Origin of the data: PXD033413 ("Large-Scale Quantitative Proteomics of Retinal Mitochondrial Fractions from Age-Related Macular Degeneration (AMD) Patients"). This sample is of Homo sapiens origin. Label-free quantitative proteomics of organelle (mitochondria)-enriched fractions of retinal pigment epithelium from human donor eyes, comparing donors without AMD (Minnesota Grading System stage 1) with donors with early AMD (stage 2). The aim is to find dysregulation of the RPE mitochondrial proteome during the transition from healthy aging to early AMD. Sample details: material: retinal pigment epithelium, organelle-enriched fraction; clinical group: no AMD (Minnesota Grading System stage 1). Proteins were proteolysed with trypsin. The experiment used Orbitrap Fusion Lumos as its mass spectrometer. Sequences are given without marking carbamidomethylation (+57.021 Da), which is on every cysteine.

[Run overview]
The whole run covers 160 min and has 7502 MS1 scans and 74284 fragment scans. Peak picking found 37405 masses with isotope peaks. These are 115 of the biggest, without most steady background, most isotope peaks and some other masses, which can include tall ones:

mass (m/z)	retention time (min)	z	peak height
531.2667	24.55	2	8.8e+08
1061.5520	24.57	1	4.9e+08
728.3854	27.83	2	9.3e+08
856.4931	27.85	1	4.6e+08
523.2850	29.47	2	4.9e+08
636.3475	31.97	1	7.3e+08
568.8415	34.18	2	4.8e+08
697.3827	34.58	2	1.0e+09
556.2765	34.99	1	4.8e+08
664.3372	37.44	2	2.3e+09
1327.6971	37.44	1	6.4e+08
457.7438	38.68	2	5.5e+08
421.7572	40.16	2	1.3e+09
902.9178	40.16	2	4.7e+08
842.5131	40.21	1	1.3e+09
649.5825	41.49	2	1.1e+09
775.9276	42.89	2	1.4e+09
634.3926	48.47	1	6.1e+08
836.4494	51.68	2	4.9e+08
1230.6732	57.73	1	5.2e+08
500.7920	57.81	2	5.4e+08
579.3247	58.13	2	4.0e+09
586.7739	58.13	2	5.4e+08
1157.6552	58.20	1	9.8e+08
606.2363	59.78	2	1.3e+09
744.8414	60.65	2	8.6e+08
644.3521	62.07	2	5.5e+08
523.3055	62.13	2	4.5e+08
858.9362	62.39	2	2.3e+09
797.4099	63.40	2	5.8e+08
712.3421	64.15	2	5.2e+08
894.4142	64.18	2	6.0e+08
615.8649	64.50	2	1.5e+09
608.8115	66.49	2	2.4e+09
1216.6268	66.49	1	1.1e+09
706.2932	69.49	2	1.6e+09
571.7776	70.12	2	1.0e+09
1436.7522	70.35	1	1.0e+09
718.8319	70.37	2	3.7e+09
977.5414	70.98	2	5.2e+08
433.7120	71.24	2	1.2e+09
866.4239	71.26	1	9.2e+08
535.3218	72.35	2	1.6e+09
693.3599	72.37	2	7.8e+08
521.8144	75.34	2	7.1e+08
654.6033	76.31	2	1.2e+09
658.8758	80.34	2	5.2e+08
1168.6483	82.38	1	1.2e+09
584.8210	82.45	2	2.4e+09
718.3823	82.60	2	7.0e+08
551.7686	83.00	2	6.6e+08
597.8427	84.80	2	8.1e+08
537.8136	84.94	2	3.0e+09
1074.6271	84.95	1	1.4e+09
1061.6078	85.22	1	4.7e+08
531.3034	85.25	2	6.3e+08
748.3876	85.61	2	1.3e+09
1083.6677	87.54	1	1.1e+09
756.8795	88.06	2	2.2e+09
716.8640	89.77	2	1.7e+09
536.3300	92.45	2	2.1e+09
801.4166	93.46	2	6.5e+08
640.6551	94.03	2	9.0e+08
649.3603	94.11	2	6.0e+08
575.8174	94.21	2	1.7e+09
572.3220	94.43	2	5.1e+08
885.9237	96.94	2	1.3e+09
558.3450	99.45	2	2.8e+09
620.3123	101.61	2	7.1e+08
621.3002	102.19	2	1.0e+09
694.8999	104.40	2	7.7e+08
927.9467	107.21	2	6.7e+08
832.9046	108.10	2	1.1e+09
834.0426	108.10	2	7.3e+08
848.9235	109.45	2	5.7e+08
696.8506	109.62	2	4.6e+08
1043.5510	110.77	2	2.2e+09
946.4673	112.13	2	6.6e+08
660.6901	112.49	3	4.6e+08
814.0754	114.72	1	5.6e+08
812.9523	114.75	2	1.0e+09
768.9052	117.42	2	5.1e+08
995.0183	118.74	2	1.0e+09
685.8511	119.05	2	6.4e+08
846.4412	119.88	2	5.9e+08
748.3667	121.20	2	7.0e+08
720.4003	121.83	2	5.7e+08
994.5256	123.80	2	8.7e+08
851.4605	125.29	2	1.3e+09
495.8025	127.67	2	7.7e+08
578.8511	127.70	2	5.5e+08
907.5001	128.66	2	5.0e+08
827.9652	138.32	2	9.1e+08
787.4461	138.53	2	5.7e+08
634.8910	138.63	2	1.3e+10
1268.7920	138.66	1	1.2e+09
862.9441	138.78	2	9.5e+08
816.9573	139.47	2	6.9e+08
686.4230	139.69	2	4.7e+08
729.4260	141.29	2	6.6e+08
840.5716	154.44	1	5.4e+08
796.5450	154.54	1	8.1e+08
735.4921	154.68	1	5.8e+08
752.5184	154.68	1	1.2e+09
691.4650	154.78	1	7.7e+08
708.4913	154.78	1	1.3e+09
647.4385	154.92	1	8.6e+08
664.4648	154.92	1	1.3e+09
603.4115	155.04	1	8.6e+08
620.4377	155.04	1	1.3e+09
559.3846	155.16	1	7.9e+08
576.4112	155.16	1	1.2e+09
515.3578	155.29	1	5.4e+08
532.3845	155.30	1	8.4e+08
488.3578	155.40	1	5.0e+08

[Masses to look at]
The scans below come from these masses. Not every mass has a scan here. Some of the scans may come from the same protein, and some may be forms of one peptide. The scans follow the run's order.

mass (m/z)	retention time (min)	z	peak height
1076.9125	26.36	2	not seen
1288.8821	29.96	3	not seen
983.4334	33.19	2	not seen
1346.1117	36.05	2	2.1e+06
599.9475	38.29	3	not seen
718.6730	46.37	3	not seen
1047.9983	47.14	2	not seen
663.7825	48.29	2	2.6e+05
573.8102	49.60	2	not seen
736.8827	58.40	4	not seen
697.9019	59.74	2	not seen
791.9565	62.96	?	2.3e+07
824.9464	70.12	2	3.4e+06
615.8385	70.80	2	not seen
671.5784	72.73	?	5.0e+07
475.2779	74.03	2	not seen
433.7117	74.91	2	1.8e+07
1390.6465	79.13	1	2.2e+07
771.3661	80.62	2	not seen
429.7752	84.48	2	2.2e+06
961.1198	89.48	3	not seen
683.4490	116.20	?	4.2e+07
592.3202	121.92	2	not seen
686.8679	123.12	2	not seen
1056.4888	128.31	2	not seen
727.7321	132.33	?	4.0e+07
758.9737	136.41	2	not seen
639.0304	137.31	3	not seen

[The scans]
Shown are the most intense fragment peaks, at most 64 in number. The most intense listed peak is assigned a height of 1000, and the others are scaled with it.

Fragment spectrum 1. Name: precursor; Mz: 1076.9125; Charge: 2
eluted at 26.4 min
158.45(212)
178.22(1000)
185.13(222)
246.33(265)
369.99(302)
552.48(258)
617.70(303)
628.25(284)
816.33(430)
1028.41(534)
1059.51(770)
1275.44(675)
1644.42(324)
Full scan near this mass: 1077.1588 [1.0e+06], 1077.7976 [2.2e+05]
Matched peaks: y6 at 816.33 | y8 +PD at 1028.41 | y10 +SC at 1275.44
Peptide matches: {"VKCDM[+15.9949]EVSCPDGYTCCR": "60%", "other": "40%"}

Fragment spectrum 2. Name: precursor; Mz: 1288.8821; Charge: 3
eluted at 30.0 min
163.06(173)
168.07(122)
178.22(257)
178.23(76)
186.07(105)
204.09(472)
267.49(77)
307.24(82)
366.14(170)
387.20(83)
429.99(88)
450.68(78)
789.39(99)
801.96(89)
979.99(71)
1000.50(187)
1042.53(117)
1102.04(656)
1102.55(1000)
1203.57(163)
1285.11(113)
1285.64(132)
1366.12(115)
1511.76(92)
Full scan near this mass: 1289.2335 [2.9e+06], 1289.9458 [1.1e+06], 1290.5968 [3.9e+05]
Matched peaks: nothing assigned
Peptide matches: unidentified

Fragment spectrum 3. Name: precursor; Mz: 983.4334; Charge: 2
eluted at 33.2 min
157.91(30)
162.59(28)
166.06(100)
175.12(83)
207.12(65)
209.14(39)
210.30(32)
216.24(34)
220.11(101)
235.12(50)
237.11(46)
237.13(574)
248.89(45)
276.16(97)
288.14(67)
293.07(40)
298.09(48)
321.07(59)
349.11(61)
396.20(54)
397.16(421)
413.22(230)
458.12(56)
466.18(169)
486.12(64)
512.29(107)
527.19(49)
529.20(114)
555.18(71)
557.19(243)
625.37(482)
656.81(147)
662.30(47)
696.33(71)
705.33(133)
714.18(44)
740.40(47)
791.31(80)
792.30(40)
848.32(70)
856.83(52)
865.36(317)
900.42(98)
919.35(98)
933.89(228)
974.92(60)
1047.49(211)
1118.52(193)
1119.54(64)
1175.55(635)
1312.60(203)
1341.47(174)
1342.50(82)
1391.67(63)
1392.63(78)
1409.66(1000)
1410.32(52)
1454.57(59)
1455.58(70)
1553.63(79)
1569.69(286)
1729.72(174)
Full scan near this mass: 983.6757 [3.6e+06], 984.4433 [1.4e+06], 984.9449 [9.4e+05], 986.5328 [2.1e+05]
Matched peaks: y1 +R at 175.12 | y2 +T at 276.16 | y3 +H at 413.22 | y4 +V at 512.29 | y5 +L at 625.37 | y6 +D at 740.40 | y7 +C at 900.42 | y8 +F at 1047.49 | y9 +A at 1118.52 | y10 +G at 1175.55 | y11 +H at 1312.60 | y11++ at 656.81 | y12 +P at 1409.66 | y12++ at 705.33 | y13 +C at 1569.69 | y14 +C at 1729.72 | y14++ at 865.36 | y15++ +H at 933.89 | b2 +VH at 237.13 | b3 +C at 397.16 | b4 +C at 557.19 | b6 +PH at 791.31 | b7 +G at 848.32 | b8 +A at 919.35 | b11 +FCD at 1341.47 | b12 +L at 1454.57 | b13 +V at 1553.63 | y3-NH3 at 396.20 | y12-H2O at 1391.67 | y12-NH3 at 1392.63 | y12-H2O++ at 696.33 | a2 at 209.14 | a4 at 529.20 | parent-NH3++ at 974.92 | int. CC-CO at 293.07 | int. HC at 298.09 | int. CC at 321.07 | int. HCC at 458.12 | int. HCCP at 555.18 | b12 M+1 at 1455.58
Peptide matches: {"VHCCPHGAFCDLVHTR": "99%"}

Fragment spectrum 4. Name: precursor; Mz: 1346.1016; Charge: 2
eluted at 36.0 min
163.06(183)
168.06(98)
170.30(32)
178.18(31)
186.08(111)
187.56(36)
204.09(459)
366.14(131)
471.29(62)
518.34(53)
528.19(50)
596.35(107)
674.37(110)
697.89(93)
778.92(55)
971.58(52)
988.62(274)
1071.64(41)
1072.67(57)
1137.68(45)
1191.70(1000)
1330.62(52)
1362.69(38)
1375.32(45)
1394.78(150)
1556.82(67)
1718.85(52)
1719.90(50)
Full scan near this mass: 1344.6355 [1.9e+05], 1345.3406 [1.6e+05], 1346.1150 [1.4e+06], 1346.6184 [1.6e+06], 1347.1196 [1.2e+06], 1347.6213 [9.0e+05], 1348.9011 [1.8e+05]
Matched peaks: nothing assigned
Peptide matches: no peptide assigned

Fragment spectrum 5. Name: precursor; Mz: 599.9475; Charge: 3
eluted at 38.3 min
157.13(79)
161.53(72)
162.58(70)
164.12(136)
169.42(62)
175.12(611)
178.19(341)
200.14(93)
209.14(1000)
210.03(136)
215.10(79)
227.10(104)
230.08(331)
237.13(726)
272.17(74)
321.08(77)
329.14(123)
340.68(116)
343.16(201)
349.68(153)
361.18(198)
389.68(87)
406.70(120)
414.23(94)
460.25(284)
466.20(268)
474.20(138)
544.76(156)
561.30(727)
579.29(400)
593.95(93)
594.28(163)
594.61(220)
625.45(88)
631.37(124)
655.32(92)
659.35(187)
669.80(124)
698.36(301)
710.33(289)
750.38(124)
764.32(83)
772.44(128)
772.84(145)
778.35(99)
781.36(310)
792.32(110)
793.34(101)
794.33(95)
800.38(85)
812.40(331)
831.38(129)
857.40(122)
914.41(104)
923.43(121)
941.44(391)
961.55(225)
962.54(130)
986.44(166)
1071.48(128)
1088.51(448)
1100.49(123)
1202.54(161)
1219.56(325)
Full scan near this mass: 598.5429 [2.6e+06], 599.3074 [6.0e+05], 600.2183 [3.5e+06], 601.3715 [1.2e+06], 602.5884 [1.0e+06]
Matched peaks: y1 +R at 175.12 | y3 +AD at 361.18 | y4 +V at 460.25 | y5 +T at 561.30 | y6 +H at 698.36 | y6++ at 349.68 | y7 +N at 812.40 | y7++ at 406.70 | y8 +E at 941.44 | y9 +F at 1088.51 | y9++ at 544.76 | y10 +M at 1219.56 | y13++ +DNI at 781.36 | b2 +HV at 237.13 | b4 +DN at 466.20 | b5 +I at 579.29 | b6 +M at 710.33 | b7 +F at 857.40 | b8 +E at 986.44 | b9 +N at 1100.49 | b11++ +HT at 669.80 | y6-H2O++ at 340.68 | y8-H2O at 923.43 | y9-NH3 at 1071.48 | y10-NH3 at 1202.54 | y13-NH3++ at 772.84 | a2 at 209.14 | parent-H2O+++ at 593.95 | parent-NH3+++ at 594.28 | int. VD at 215.10 | int. DN at 230.08 | int. VDN at 329.14 | int. DNI at 343.16 | parent-NH3+++ M+1 at 594.61
Peptide matches: {"HVDNIMFENHTVADR": "99%"}

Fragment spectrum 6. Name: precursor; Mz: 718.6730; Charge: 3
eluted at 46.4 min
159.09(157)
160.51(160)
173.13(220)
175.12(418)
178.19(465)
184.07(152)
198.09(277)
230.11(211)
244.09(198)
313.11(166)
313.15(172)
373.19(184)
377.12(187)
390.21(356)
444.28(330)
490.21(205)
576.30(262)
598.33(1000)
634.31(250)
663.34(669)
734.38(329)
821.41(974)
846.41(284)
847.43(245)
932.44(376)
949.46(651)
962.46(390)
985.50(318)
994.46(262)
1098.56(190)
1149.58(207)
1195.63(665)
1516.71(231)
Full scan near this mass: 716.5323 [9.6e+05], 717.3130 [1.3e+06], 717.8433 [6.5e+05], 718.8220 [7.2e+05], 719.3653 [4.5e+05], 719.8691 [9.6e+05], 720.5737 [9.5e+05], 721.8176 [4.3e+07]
Matched peaks: y1 +R at 175.12 | y4 +GSA at 390.21 | y6 +SV at 576.30 | y7 +S at 663.34 | y8 +A at 734.38 | y9 +S at 821.41 | y10 +Q at 949.46 | y12 +SL at 1149.58 | b3 +CSE at 377.12 | y10-NH3 at 932.44 | int. TQ at 230.11
Peptide matches: {"CSELTQSQASLQSASSVGSAR": "90%"}

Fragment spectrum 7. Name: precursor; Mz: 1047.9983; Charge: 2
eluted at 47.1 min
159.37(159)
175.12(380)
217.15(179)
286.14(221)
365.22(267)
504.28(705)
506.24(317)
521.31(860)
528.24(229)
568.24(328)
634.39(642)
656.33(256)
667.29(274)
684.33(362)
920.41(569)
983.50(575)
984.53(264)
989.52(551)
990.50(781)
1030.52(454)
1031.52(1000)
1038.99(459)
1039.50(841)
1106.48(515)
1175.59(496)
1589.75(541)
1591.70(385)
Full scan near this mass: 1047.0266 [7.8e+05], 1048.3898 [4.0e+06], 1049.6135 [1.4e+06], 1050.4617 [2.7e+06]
Matched peaks: y1 +R at 175.12 | y4 +EVT at 504.28 | y8 at 989.52 | y10 +AD at 1175.59 | y14 at 1589.75 | y17++ +AYR at 990.50 | b4 at 506.24 | b8 at 920.41 | b10 +AD at 1106.48 | b14 at 1591.70 | parent-H2O++ at 1038.99 | parent-NH3++ at 1039.50
Peptide matches: {"DAYRPTTDADKIEDEVTR": "90%"}

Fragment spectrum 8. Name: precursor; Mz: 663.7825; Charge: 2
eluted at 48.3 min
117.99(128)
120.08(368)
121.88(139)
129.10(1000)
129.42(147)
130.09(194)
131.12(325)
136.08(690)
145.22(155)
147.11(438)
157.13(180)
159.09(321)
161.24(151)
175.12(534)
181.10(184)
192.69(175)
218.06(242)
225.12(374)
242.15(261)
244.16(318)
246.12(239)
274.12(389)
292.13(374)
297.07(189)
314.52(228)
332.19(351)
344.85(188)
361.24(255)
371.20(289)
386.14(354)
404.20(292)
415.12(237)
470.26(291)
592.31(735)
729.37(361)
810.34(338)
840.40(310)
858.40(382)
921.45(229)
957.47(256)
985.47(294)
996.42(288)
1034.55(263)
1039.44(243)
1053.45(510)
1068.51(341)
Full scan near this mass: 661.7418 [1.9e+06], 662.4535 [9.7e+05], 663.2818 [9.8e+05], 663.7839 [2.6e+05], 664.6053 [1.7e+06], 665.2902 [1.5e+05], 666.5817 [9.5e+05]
Matched peaks: y1 +K at 147.11 | y2 +P at 244.16 | y3 +C at 404.20 | y6 +NYE at 810.34 | y7 +W at 996.42 | y8 +G at 1053.45 | b2 +IC at 274.12 | y1-H2O at 129.10 | y1-NH3 at 130.09 | a2 at 246.12 | immonium Y at 136.08 | immonium W at 159.09
Peptide matches: {"ICGWNYECPK": "99%"}

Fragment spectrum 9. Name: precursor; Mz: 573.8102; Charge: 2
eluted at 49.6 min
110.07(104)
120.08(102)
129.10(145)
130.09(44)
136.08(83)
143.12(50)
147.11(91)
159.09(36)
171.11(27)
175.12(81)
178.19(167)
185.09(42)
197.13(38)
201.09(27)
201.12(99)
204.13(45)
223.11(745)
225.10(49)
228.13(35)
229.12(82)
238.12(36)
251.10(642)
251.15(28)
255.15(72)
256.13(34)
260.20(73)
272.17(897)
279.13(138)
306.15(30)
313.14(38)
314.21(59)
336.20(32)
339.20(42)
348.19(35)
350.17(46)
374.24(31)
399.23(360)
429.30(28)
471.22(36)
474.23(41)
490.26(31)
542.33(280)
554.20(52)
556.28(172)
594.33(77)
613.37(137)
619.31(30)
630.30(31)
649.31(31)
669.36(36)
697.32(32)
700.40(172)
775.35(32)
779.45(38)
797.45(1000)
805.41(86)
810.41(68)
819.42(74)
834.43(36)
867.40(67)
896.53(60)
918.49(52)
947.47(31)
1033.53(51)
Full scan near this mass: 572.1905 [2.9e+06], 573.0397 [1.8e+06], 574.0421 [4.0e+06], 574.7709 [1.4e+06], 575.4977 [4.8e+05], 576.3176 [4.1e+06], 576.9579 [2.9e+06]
Matched peaks: y1 +K at 147.11 | y2 +G at 204.13 | y4 +GL at 374.24 | y6 +PA at 542.33 | y7 +A at 613.37 | y8 +S at 700.40 | y9 +P at 797.45 | y9++ at 399.23 | y10 +V at 896.53 | b2 +SY at 251.10 | b3 +V at 350.17 | y1-H2O at 129.10 | y1-NH3 at 130.09 | a2 at 223.11 | int. GL-CO at 143.12 | int. GL at 171.11 | int. PS at 185.09 | int. VP at 197.13 | int. GLG at 228.13 | int. PSA-H2O at 238.12 | int. PSA at 256.13 | int. PAGL at 339.20 | immonium Y at 136.08
Peptide matches: {"SYVPSAPAGLGK": "99%"}

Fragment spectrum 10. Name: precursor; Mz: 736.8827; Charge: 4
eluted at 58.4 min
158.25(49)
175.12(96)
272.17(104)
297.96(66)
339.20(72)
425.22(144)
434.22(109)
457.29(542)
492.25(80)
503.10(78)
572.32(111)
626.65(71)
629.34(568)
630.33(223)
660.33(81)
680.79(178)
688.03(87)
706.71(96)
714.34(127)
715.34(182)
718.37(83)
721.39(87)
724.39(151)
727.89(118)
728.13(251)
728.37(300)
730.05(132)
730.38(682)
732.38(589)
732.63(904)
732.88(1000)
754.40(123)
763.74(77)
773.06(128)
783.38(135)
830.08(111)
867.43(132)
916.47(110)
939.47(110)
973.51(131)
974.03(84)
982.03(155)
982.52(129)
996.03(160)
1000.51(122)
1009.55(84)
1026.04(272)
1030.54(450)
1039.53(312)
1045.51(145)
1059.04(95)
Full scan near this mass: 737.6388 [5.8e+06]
Matched peaks: y1 +R at 175.12 | y2 +P at 272.17 | y4 +GK at 457.29 | y5 +D at 572.32 | y6 +G at 629.34 | y7 +T at 730.38 | y8 +H at 867.43 | y8++ at 434.22 | y16++ at 916.47 | y19++ +TAL at 1059.04 | b6 at 715.34 | b9 +ITA at 1000.51 | b13++ at 754.40 | b16++ +PWS at 939.47 | b16+++ at 626.65 | b17++ +L at 996.03 | b18++ +S at 1039.53 | b22+++ at 830.08 | y8-H2O++ at 425.22 | b9-NH3++ at 492.25 | b18-H2O++ at 1030.54 | parent-H2O++++ at 732.38 | parent-NH3++++ at 732.63 | parent-NH3++++ M+1 at 732.88
Peptide matches: {"QTDRDVITALTHRPWSLSHTGDGKPR": "99%"}

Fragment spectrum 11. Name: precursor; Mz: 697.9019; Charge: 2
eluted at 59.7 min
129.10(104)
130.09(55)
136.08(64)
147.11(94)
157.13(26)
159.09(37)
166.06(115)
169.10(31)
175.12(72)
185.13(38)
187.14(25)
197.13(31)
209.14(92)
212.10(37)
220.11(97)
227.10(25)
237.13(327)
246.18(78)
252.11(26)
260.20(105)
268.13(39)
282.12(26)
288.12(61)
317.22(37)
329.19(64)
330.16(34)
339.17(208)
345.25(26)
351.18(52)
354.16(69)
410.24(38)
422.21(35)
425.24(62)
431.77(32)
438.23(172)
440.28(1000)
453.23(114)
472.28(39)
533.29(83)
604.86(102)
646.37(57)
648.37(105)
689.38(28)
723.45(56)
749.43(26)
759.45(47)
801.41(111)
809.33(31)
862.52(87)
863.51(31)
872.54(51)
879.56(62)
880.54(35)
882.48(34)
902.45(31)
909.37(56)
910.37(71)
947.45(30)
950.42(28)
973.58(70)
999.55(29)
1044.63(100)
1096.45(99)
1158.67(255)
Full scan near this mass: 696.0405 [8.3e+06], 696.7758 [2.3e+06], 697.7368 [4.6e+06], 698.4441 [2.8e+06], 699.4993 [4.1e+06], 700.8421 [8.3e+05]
Matched peaks: y1 +K at 147.11 | y2 +L at 260.20 | y3 +G at 317.22 | y5 +SE at 533.29 | y6 +L at 646.37 | y7 +I at 759.45 | y8 +L at 872.54 | y9 +T at 973.58 | y10 +A at 1044.63 | y11 +N at 1158.67 | y12++ +H at 648.37 | b2 +VH at 237.13 | b3 +N at 351.18 | b4 +A at 422.21 | b7 +TLI at 749.43 | y1-H2O at 129.10 | y1-NH3 at 130.09 | a2 at 209.14 | int. LSE at 330.16
Peptide matches: {"VHNATLILSEGLK": "99%"}

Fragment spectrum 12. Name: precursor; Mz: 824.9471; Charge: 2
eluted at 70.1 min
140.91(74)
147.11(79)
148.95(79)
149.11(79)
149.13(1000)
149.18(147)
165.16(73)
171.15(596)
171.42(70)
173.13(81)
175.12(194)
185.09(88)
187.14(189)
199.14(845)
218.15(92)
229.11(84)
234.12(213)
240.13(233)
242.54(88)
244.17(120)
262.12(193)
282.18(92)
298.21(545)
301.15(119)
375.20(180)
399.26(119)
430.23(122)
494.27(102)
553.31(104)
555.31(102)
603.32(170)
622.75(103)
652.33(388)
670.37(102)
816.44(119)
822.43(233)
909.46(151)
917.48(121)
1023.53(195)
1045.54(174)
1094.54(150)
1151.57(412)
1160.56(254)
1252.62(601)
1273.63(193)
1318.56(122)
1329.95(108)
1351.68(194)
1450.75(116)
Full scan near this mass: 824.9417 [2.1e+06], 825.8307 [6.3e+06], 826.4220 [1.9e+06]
Matched peaks: y1 +K at 147.11 | y2 +A at 218.15 | y6 at 652.33 | y8 +GI at 822.43 | y9 +S at 909.46 | y11 +AN at 1094.54 | y12 +G at 1151.57 | y13 +T at 1252.62 | y14 +V at 1351.68 | y15 +V at 1450.75 | b2 +VV at 199.14 | b3 +V at 298.21 | y4-H2O at 430.23 | a2 at 171.15 | parent-NH3++ at 816.44 | int. VVVT at 399.26
Peptide matches: {"VVVVTGANSGIGFETAK": "99%"}
Apparently also in the isolation window: NFILDQTNVSAAAQR (2+, m/z 824.42): y1 at 175.12 | b2 at 262.12 | b3 at 375.20 | y6 at 603.32 | y9 at 917.48 | y10 at 1045.54 | y11 at 1160.56

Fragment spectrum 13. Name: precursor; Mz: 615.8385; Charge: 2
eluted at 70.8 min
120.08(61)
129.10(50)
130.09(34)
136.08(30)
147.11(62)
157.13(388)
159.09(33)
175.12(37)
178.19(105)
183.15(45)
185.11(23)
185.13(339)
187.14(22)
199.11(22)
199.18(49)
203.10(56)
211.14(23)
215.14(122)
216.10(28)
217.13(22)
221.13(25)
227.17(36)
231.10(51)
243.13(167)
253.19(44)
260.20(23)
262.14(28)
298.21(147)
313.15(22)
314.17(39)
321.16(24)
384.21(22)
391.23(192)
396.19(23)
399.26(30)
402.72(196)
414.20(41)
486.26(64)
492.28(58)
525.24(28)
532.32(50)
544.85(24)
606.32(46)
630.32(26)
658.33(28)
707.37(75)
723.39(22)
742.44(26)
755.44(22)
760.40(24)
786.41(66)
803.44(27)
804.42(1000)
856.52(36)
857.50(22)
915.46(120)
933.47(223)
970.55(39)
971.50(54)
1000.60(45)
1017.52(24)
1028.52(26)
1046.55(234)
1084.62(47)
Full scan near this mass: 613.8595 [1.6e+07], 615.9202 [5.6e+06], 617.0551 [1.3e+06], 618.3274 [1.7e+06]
Matched peaks: y1 +K at 147.11 | y3 +PF at 391.23 | y4 +T at 492.28 | y5 +N at 606.32 | y6 +T at 707.37 | y7 +P at 804.42 | y7++ at 402.72 | y8 +E at 933.47 | y9 +L at 1046.55 | b2 +AL at 185.13 | b3 +L at 298.21 | y1-H2O at 129.10 | y1-NH3 at 130.09 | y7-H2O at 786.41 | y8-H2O at 915.46 | a2 at 157.13 | int. PT at 199.11 | int. LL-CO at 199.18 | int. LE-CO at 215.14 | int. TN at 216.10 | int. LL at 227.17 | int. LE at 243.13 | int. PTN at 313.15 | int. PTNT at 414.20 | immonium F at 120.08
Peptide matches: {"ALLEPTNTPFK": "99%"}

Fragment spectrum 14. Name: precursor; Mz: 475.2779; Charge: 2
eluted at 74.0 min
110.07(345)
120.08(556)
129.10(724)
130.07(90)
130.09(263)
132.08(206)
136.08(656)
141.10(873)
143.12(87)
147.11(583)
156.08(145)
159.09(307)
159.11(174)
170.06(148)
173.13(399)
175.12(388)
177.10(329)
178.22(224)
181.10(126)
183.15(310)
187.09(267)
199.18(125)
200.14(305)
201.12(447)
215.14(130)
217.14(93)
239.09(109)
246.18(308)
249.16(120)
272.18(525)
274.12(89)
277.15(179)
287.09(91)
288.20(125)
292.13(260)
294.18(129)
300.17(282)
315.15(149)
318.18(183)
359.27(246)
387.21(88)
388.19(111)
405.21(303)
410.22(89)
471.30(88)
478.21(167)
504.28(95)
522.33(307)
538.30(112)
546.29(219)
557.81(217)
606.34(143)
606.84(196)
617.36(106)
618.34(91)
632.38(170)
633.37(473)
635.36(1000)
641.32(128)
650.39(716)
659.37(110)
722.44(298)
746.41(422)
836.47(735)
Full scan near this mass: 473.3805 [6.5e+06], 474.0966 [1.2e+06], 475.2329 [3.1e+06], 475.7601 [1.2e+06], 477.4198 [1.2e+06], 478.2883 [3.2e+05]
Matched peaks: y1 +K at 147.11 | y2 +V at 246.18 | y3 +L at 359.27 | y4 +Y at 522.33 | y5 +Q at 650.39 | y6 +W at 836.47 | b2 +LW at 300.17 | y1-H2O at 129.10 | y1-NH3 at 130.09 | y5-NH3 at 633.37 | b3-H2O at 410.22 | a2 at 272.18 | int. QYL at 405.21 | int. WQY at 478.21 | int. QYLV at 504.28 | immonium Y at 136.08 | immonium W at 159.09
Peptide matches: {"LWQYLVK": "99%"}

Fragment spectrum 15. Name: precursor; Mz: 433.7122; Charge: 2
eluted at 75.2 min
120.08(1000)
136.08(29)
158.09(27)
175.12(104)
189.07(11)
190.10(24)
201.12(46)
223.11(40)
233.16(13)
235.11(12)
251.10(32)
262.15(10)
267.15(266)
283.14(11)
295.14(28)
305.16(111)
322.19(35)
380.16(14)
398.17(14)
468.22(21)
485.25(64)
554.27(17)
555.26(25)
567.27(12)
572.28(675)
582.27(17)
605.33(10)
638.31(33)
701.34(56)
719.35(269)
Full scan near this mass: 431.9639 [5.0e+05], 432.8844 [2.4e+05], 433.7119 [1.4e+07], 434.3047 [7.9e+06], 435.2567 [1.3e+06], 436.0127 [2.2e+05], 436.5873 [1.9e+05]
Matched peaks: y1 +R at 175.12 | y2 +F at 322.19 | y4 +NM at 567.27 | y5 +A at 638.31 | y1-NH3 at 158.09 | y2-NH3 at 305.16 | a2 at 201.12 | immonium F at 120.08
Peptide matches: {"DLANMFR": "95%"}

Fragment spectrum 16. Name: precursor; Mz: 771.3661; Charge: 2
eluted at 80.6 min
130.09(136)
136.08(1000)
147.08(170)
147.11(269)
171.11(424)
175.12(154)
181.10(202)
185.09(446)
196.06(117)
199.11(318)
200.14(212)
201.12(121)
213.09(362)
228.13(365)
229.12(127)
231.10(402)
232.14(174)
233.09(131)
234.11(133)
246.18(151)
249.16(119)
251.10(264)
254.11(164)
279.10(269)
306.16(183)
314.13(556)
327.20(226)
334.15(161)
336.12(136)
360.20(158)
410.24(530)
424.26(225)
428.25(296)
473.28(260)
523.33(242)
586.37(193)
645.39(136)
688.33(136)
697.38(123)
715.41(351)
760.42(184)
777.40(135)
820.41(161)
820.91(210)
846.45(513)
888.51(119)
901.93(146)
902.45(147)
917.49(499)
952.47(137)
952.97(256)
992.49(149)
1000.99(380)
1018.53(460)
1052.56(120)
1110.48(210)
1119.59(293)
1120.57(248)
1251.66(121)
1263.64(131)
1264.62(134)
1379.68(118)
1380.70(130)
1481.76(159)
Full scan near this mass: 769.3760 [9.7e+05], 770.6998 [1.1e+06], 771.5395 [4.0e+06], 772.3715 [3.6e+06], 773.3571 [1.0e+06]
Matched peaks: y1 +R at 175.12 | y2 +G at 232.14 | y3 +Q at 360.20 | y4 +L at 473.28 | y5 +I at 586.37 | y6 +E at 715.41 | y7 +M at 846.45 | y8 +A at 917.49 | y9 +T at 1018.53 | y10 +T at 1119.59 | y12 +GS at 1263.64 | b2 +YD at 279.10 | b3 +G at 336.12 | a2 at 251.10 | immonium Y at 136.08
Peptide matches: {"YDGSTTAMEILQGR": "99%"}
Apparently also in the isolation window: DPTPTYSATEDTFKDTANLVK (3+, m/z 772.04): y1 at 147.11 | b2 at 213.09 | y2 at 246.18 | b3 at 314.13 | y6 at 645.39 | y7 at 760.42 | y8 at 888.51 | y11 at 1251.66 | y12 at 1380.70

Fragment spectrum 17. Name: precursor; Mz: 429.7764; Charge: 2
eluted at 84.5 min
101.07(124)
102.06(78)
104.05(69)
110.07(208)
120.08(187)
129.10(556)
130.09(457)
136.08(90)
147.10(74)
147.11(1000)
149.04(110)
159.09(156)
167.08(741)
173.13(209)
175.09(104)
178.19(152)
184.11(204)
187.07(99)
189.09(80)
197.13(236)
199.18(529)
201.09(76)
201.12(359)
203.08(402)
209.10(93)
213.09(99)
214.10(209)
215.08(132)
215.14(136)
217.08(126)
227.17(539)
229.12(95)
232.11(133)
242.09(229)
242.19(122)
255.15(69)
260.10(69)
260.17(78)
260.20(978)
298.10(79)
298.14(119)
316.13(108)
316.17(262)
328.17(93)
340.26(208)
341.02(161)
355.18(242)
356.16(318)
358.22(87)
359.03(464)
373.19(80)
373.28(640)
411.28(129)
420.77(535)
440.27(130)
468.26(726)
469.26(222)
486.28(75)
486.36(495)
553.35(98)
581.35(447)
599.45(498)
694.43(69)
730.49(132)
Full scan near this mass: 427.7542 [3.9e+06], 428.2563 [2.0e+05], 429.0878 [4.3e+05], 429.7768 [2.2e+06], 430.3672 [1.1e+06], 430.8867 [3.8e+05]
Matched peaks: y1 +K at 147.11 | y2 +L at 260.20 | y3 +I at 373.28 | y4 +L at 486.36 | y5 +L at 599.45 | y6 +M at 730.49 | b2 +QM at 260.10 | b3 +L at 373.19 | y1-H2O at 129.10 | y1-NH3 at 130.09 | y2-H2O at 242.19 | b2-H2O at 242.09 | b3-H2O at 355.18 | b3-NH3 at 356.16 | b4-H2O at 468.26 | b5-H2O at 581.35 | b6-H2O at 694.43 | a1 at 101.07 | a2 at 232.11 | parent-H2O++ at 420.77 | int. LL-CO at 199.18 | int. LL at 227.17 | int. LLI at 340.26 | int. MLL at 358.22 | immonium M at 104.05
Peptide matches: {"QMLLILK": "99%"}

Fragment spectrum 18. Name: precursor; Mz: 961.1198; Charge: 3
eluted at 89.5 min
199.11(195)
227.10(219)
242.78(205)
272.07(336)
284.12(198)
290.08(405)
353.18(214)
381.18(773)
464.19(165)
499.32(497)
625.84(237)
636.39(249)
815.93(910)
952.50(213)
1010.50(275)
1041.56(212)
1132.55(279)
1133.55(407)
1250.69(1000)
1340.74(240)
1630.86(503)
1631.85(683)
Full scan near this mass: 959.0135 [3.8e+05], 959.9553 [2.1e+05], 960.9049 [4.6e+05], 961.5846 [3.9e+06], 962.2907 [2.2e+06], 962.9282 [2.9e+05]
Matched peaks: y5 at 499.32 | y6 +H at 636.39 | y11 at 1250.69 | y11++ at 625.84 | y15 at 1630.86 | y15++ at 815.93 | b2 +EC at 290.08 | b2-H2O at 272.07 | int. PE-CO at 199.11 | int. PE at 227.10 | int. GPE at 284.12 | int. PGPE at 381.18 | y15 M+1 at 1631.85
Peptide matches: {"ECLGEACSSSGLPGPEPLEFQHPALAK": "60%", "other": "40%"}

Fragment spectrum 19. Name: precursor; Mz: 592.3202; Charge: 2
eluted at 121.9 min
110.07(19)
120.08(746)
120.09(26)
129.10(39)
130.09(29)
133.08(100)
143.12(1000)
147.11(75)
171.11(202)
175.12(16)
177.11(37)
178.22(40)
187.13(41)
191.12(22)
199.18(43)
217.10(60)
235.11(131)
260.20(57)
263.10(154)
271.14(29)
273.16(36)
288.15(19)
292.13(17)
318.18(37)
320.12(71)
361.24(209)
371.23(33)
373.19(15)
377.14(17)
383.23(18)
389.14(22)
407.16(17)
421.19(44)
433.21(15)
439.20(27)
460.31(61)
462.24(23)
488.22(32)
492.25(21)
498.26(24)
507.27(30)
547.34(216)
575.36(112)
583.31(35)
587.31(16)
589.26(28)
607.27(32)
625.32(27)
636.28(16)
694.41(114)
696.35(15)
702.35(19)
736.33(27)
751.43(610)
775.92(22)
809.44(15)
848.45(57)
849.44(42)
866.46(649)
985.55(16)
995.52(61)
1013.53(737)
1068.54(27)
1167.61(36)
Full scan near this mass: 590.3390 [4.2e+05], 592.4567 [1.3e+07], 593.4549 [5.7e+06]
Matched peaks: y1 +K at 147.11 | y2 +L at 260.20 | y3 +T at 361.24 | y4 +V at 460.31 | y5 +S at 547.34 | y6 +F at 694.41 | y7 +G at 751.43 | y8 +N[+0.9840] at 866.46 | y9 +F at 1013.53 | y9++ at 507.27 | b2 +GI at 171.11 | b3 +F at 318.18 | b4 +N[+0.9840] at 433.21 | y1-H2O at 129.10 | y1-NH3 at 130.09 | y8-H2O at 848.45 | y8-NH3 at 849.44 | y9-H2O at 995.52 | y9-H2O++ at 498.26 | a2 at 143.12 | parent-H2O++ at 583.31 | int. FS-H2O at 217.10 | int. FS at 235.11 | int. FN[+0.9840] at 263.10 | int. SVT at 288.15 | int. GFS at 292.13 | int. FN[+0.9840]G at 320.12 | int. N[+0.9840]GFS at 407.16 | immonium F at 120.08
Peptide matches: {"GIFN[+0.9840]GFSVTLK": "99%"}

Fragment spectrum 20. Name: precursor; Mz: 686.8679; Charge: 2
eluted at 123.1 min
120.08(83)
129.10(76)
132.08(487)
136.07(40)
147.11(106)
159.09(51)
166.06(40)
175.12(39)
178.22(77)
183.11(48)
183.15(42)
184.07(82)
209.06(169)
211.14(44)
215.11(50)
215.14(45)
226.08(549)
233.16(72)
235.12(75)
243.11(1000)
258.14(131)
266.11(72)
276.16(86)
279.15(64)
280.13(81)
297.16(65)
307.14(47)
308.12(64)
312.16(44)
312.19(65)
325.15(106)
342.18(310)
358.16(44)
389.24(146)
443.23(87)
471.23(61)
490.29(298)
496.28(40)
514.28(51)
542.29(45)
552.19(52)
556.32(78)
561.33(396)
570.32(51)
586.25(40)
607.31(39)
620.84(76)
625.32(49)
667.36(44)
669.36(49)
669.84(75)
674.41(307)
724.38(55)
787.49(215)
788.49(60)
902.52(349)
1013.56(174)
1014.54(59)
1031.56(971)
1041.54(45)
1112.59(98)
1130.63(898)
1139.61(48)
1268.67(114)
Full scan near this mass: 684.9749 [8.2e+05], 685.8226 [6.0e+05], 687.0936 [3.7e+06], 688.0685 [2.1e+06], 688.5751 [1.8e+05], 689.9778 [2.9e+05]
Matched peaks: y1 +K at 147.11 | y2 +E at 276.16 | y3 +L at 389.24 | y4 +T at 490.29 | y5 +A at 561.33 | y6 +L at 674.41 | y7 +L at 787.49 | y8 +D at 902.52 | y9 +E at 1031.56 | y10 +V at 1130.63 | b2 +NQ at 243.11 | b3 +V at 342.18 | b5 +ED at 586.25 | y1-H2O at 129.10 | y2-H2O at 258.14 | y9-H2O at 1013.56 | y9-NH3 at 1014.54 | y11-H2O++ at 620.84 | b2-NH3 at 226.08 | b3-NH3 at 325.15 | a2 at 215.11 | int. TL at 215.14 | int. EDL at 358.16
Peptide matches: {"NQVEDLLATLEK": "99%"}

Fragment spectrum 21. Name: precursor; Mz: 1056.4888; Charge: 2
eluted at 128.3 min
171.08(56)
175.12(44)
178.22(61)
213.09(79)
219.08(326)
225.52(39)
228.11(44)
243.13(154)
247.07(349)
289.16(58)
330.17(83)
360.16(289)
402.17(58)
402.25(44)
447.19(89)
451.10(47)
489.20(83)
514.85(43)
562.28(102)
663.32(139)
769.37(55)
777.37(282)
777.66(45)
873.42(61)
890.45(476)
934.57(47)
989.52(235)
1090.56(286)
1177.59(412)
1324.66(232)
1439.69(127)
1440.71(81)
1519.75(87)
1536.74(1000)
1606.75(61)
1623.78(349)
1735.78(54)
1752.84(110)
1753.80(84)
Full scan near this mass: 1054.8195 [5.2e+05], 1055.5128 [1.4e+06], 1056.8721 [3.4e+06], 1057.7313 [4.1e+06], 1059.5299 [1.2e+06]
Matched peaks: y1 +R at 175.12 | y2 +N at 289.16 | y4 +CL at 562.28 | y5 +T at 663.32 | y6 +N at 777.37 | y7 +L at 890.45 | y8 +V at 989.52 | y9 +T at 1090.56 | y10 +S at 1177.59 | y11 +F at 1324.66 | y12 +D at 1439.69 | y13 +P at 1536.74 | y14 +S at 1623.78 | b2 +DM at 247.07 | b3 +L at 360.16 | b4 +E at 489.20 | y7-NH3 at 873.42 | y14-NH3 at 1606.75 | y15-NH3 at 1735.78 | a2 at 219.08 | int. PD at 213.09 | int. LE at 243.13 | int. LES at 330.17 | int. SPDF at 447.19
Peptide matches: {"DMLESPDFSTVLNTCLNR": "99%"}

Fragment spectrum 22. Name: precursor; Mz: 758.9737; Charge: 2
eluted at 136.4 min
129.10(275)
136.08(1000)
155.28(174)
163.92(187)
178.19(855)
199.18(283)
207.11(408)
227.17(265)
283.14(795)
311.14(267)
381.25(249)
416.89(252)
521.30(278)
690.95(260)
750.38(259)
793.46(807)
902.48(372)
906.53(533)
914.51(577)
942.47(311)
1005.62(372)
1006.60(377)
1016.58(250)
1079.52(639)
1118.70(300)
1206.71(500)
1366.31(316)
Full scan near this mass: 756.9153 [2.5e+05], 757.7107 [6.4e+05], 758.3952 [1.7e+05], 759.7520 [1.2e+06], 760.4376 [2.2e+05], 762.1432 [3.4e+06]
Matched peaks: y7 at 793.46 | y8 +L at 906.53 | y9 +V at 1005.62 | y10 +L at 1118.70 | b2 +LL at 227.17 | y1-H2O at 129.10 | b4-H2O at 381.25 | a2 at 199.18
Peptide matches: {"LLTALVLPDLLHAK": "90%"}

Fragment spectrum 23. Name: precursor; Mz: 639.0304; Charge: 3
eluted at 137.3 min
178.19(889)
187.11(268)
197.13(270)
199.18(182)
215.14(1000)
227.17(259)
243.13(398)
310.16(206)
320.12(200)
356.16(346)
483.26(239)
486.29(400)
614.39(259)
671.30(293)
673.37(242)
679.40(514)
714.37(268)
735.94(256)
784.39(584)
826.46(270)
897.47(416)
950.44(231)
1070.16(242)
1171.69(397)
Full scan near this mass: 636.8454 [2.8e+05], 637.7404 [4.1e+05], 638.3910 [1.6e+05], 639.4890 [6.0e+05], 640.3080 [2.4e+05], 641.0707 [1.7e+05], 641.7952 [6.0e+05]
Matched peaks: y4 at 486.29 | y5 +K at 614.39 | y10 at 1171.69 | y12++ +SV at 679.40 | y13++ +L at 735.94 | b2 +EI at 243.13 | b3-H2O at 356.16 | a2 at 215.14 | int. SV at 187.11 | int. LI-CO at 199.18 | int. LI at 227.17
Peptide matches: {"EIMALSVTETLIKPLEK": "90%"}

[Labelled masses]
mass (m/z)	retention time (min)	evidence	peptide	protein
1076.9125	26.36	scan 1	VKCDM[+15.9949]EVSCPDGYTCCR (uncertain)	GRN, if the peptide is right
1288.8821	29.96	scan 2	unassigned	-
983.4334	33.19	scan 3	VHCCPHGAFCDLVHTR	GRN
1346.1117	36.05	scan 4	unassigned	-
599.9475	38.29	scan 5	HVDNIMFENHTVADR	NPLOC4
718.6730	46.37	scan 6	CSELTQSQASLQSASSVGSAR	ABCA2
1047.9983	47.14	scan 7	DAYRPTTDADKIEDEVTR	MACF1
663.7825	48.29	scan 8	ICGWNYECPK	HMGCR
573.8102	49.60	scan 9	SYVPSAPAGLGK	GRAMD4
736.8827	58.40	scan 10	QTDRDVITALTHRPWSLSHTGDGKPR	GDE1
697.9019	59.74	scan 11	VHNATLILSEGLK	GLDC
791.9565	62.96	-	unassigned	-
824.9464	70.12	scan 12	VVVVTGANSGIGFETAK	WWOX
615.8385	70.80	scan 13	ALLEPTNTPFK	DMXL1
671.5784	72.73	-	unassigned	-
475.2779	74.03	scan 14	LWQYLVK	DMXL1
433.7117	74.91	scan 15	DLANMFR	NMRAL1
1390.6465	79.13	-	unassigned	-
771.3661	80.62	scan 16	YDGSTTAMEILQGR	WWOX
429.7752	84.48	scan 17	QMLLILK	ADCK1
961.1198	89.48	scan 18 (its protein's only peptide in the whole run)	ECLGEACSSSGLPGPEPLEFQHPALAK (uncertain)	SHROOM1, if the peptide is right (rests on one peptide)
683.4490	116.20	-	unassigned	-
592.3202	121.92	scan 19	GIFN[+0.9840]GFSVTLK	SLC25A3
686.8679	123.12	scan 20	NQVEDLLATLEK	NCSTN
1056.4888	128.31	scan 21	DMLESPDFSTVLNTCLNR	PEX3
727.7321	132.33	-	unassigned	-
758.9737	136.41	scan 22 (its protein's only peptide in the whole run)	LLTALVLPDLLHAK	DGKQ (rests on one peptide)
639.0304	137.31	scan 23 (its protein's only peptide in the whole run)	EIMALSVTETLIKPLEK	ARHGAP10 (rests on one peptide)

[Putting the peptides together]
- Scans 12 and 16: 2 peptides of WW domain-containing oxidoreductase (WWOX, Q9NZC7). These scans cover residues 107-120 and 126-142 of its 414 residues.
- Scans 13 and 14: 2 peptides of DmX-like protein 1 (DMXL1, Q9Y485). These scans cover residues 2572-2582 and 2594-2600 of its 3027 residues.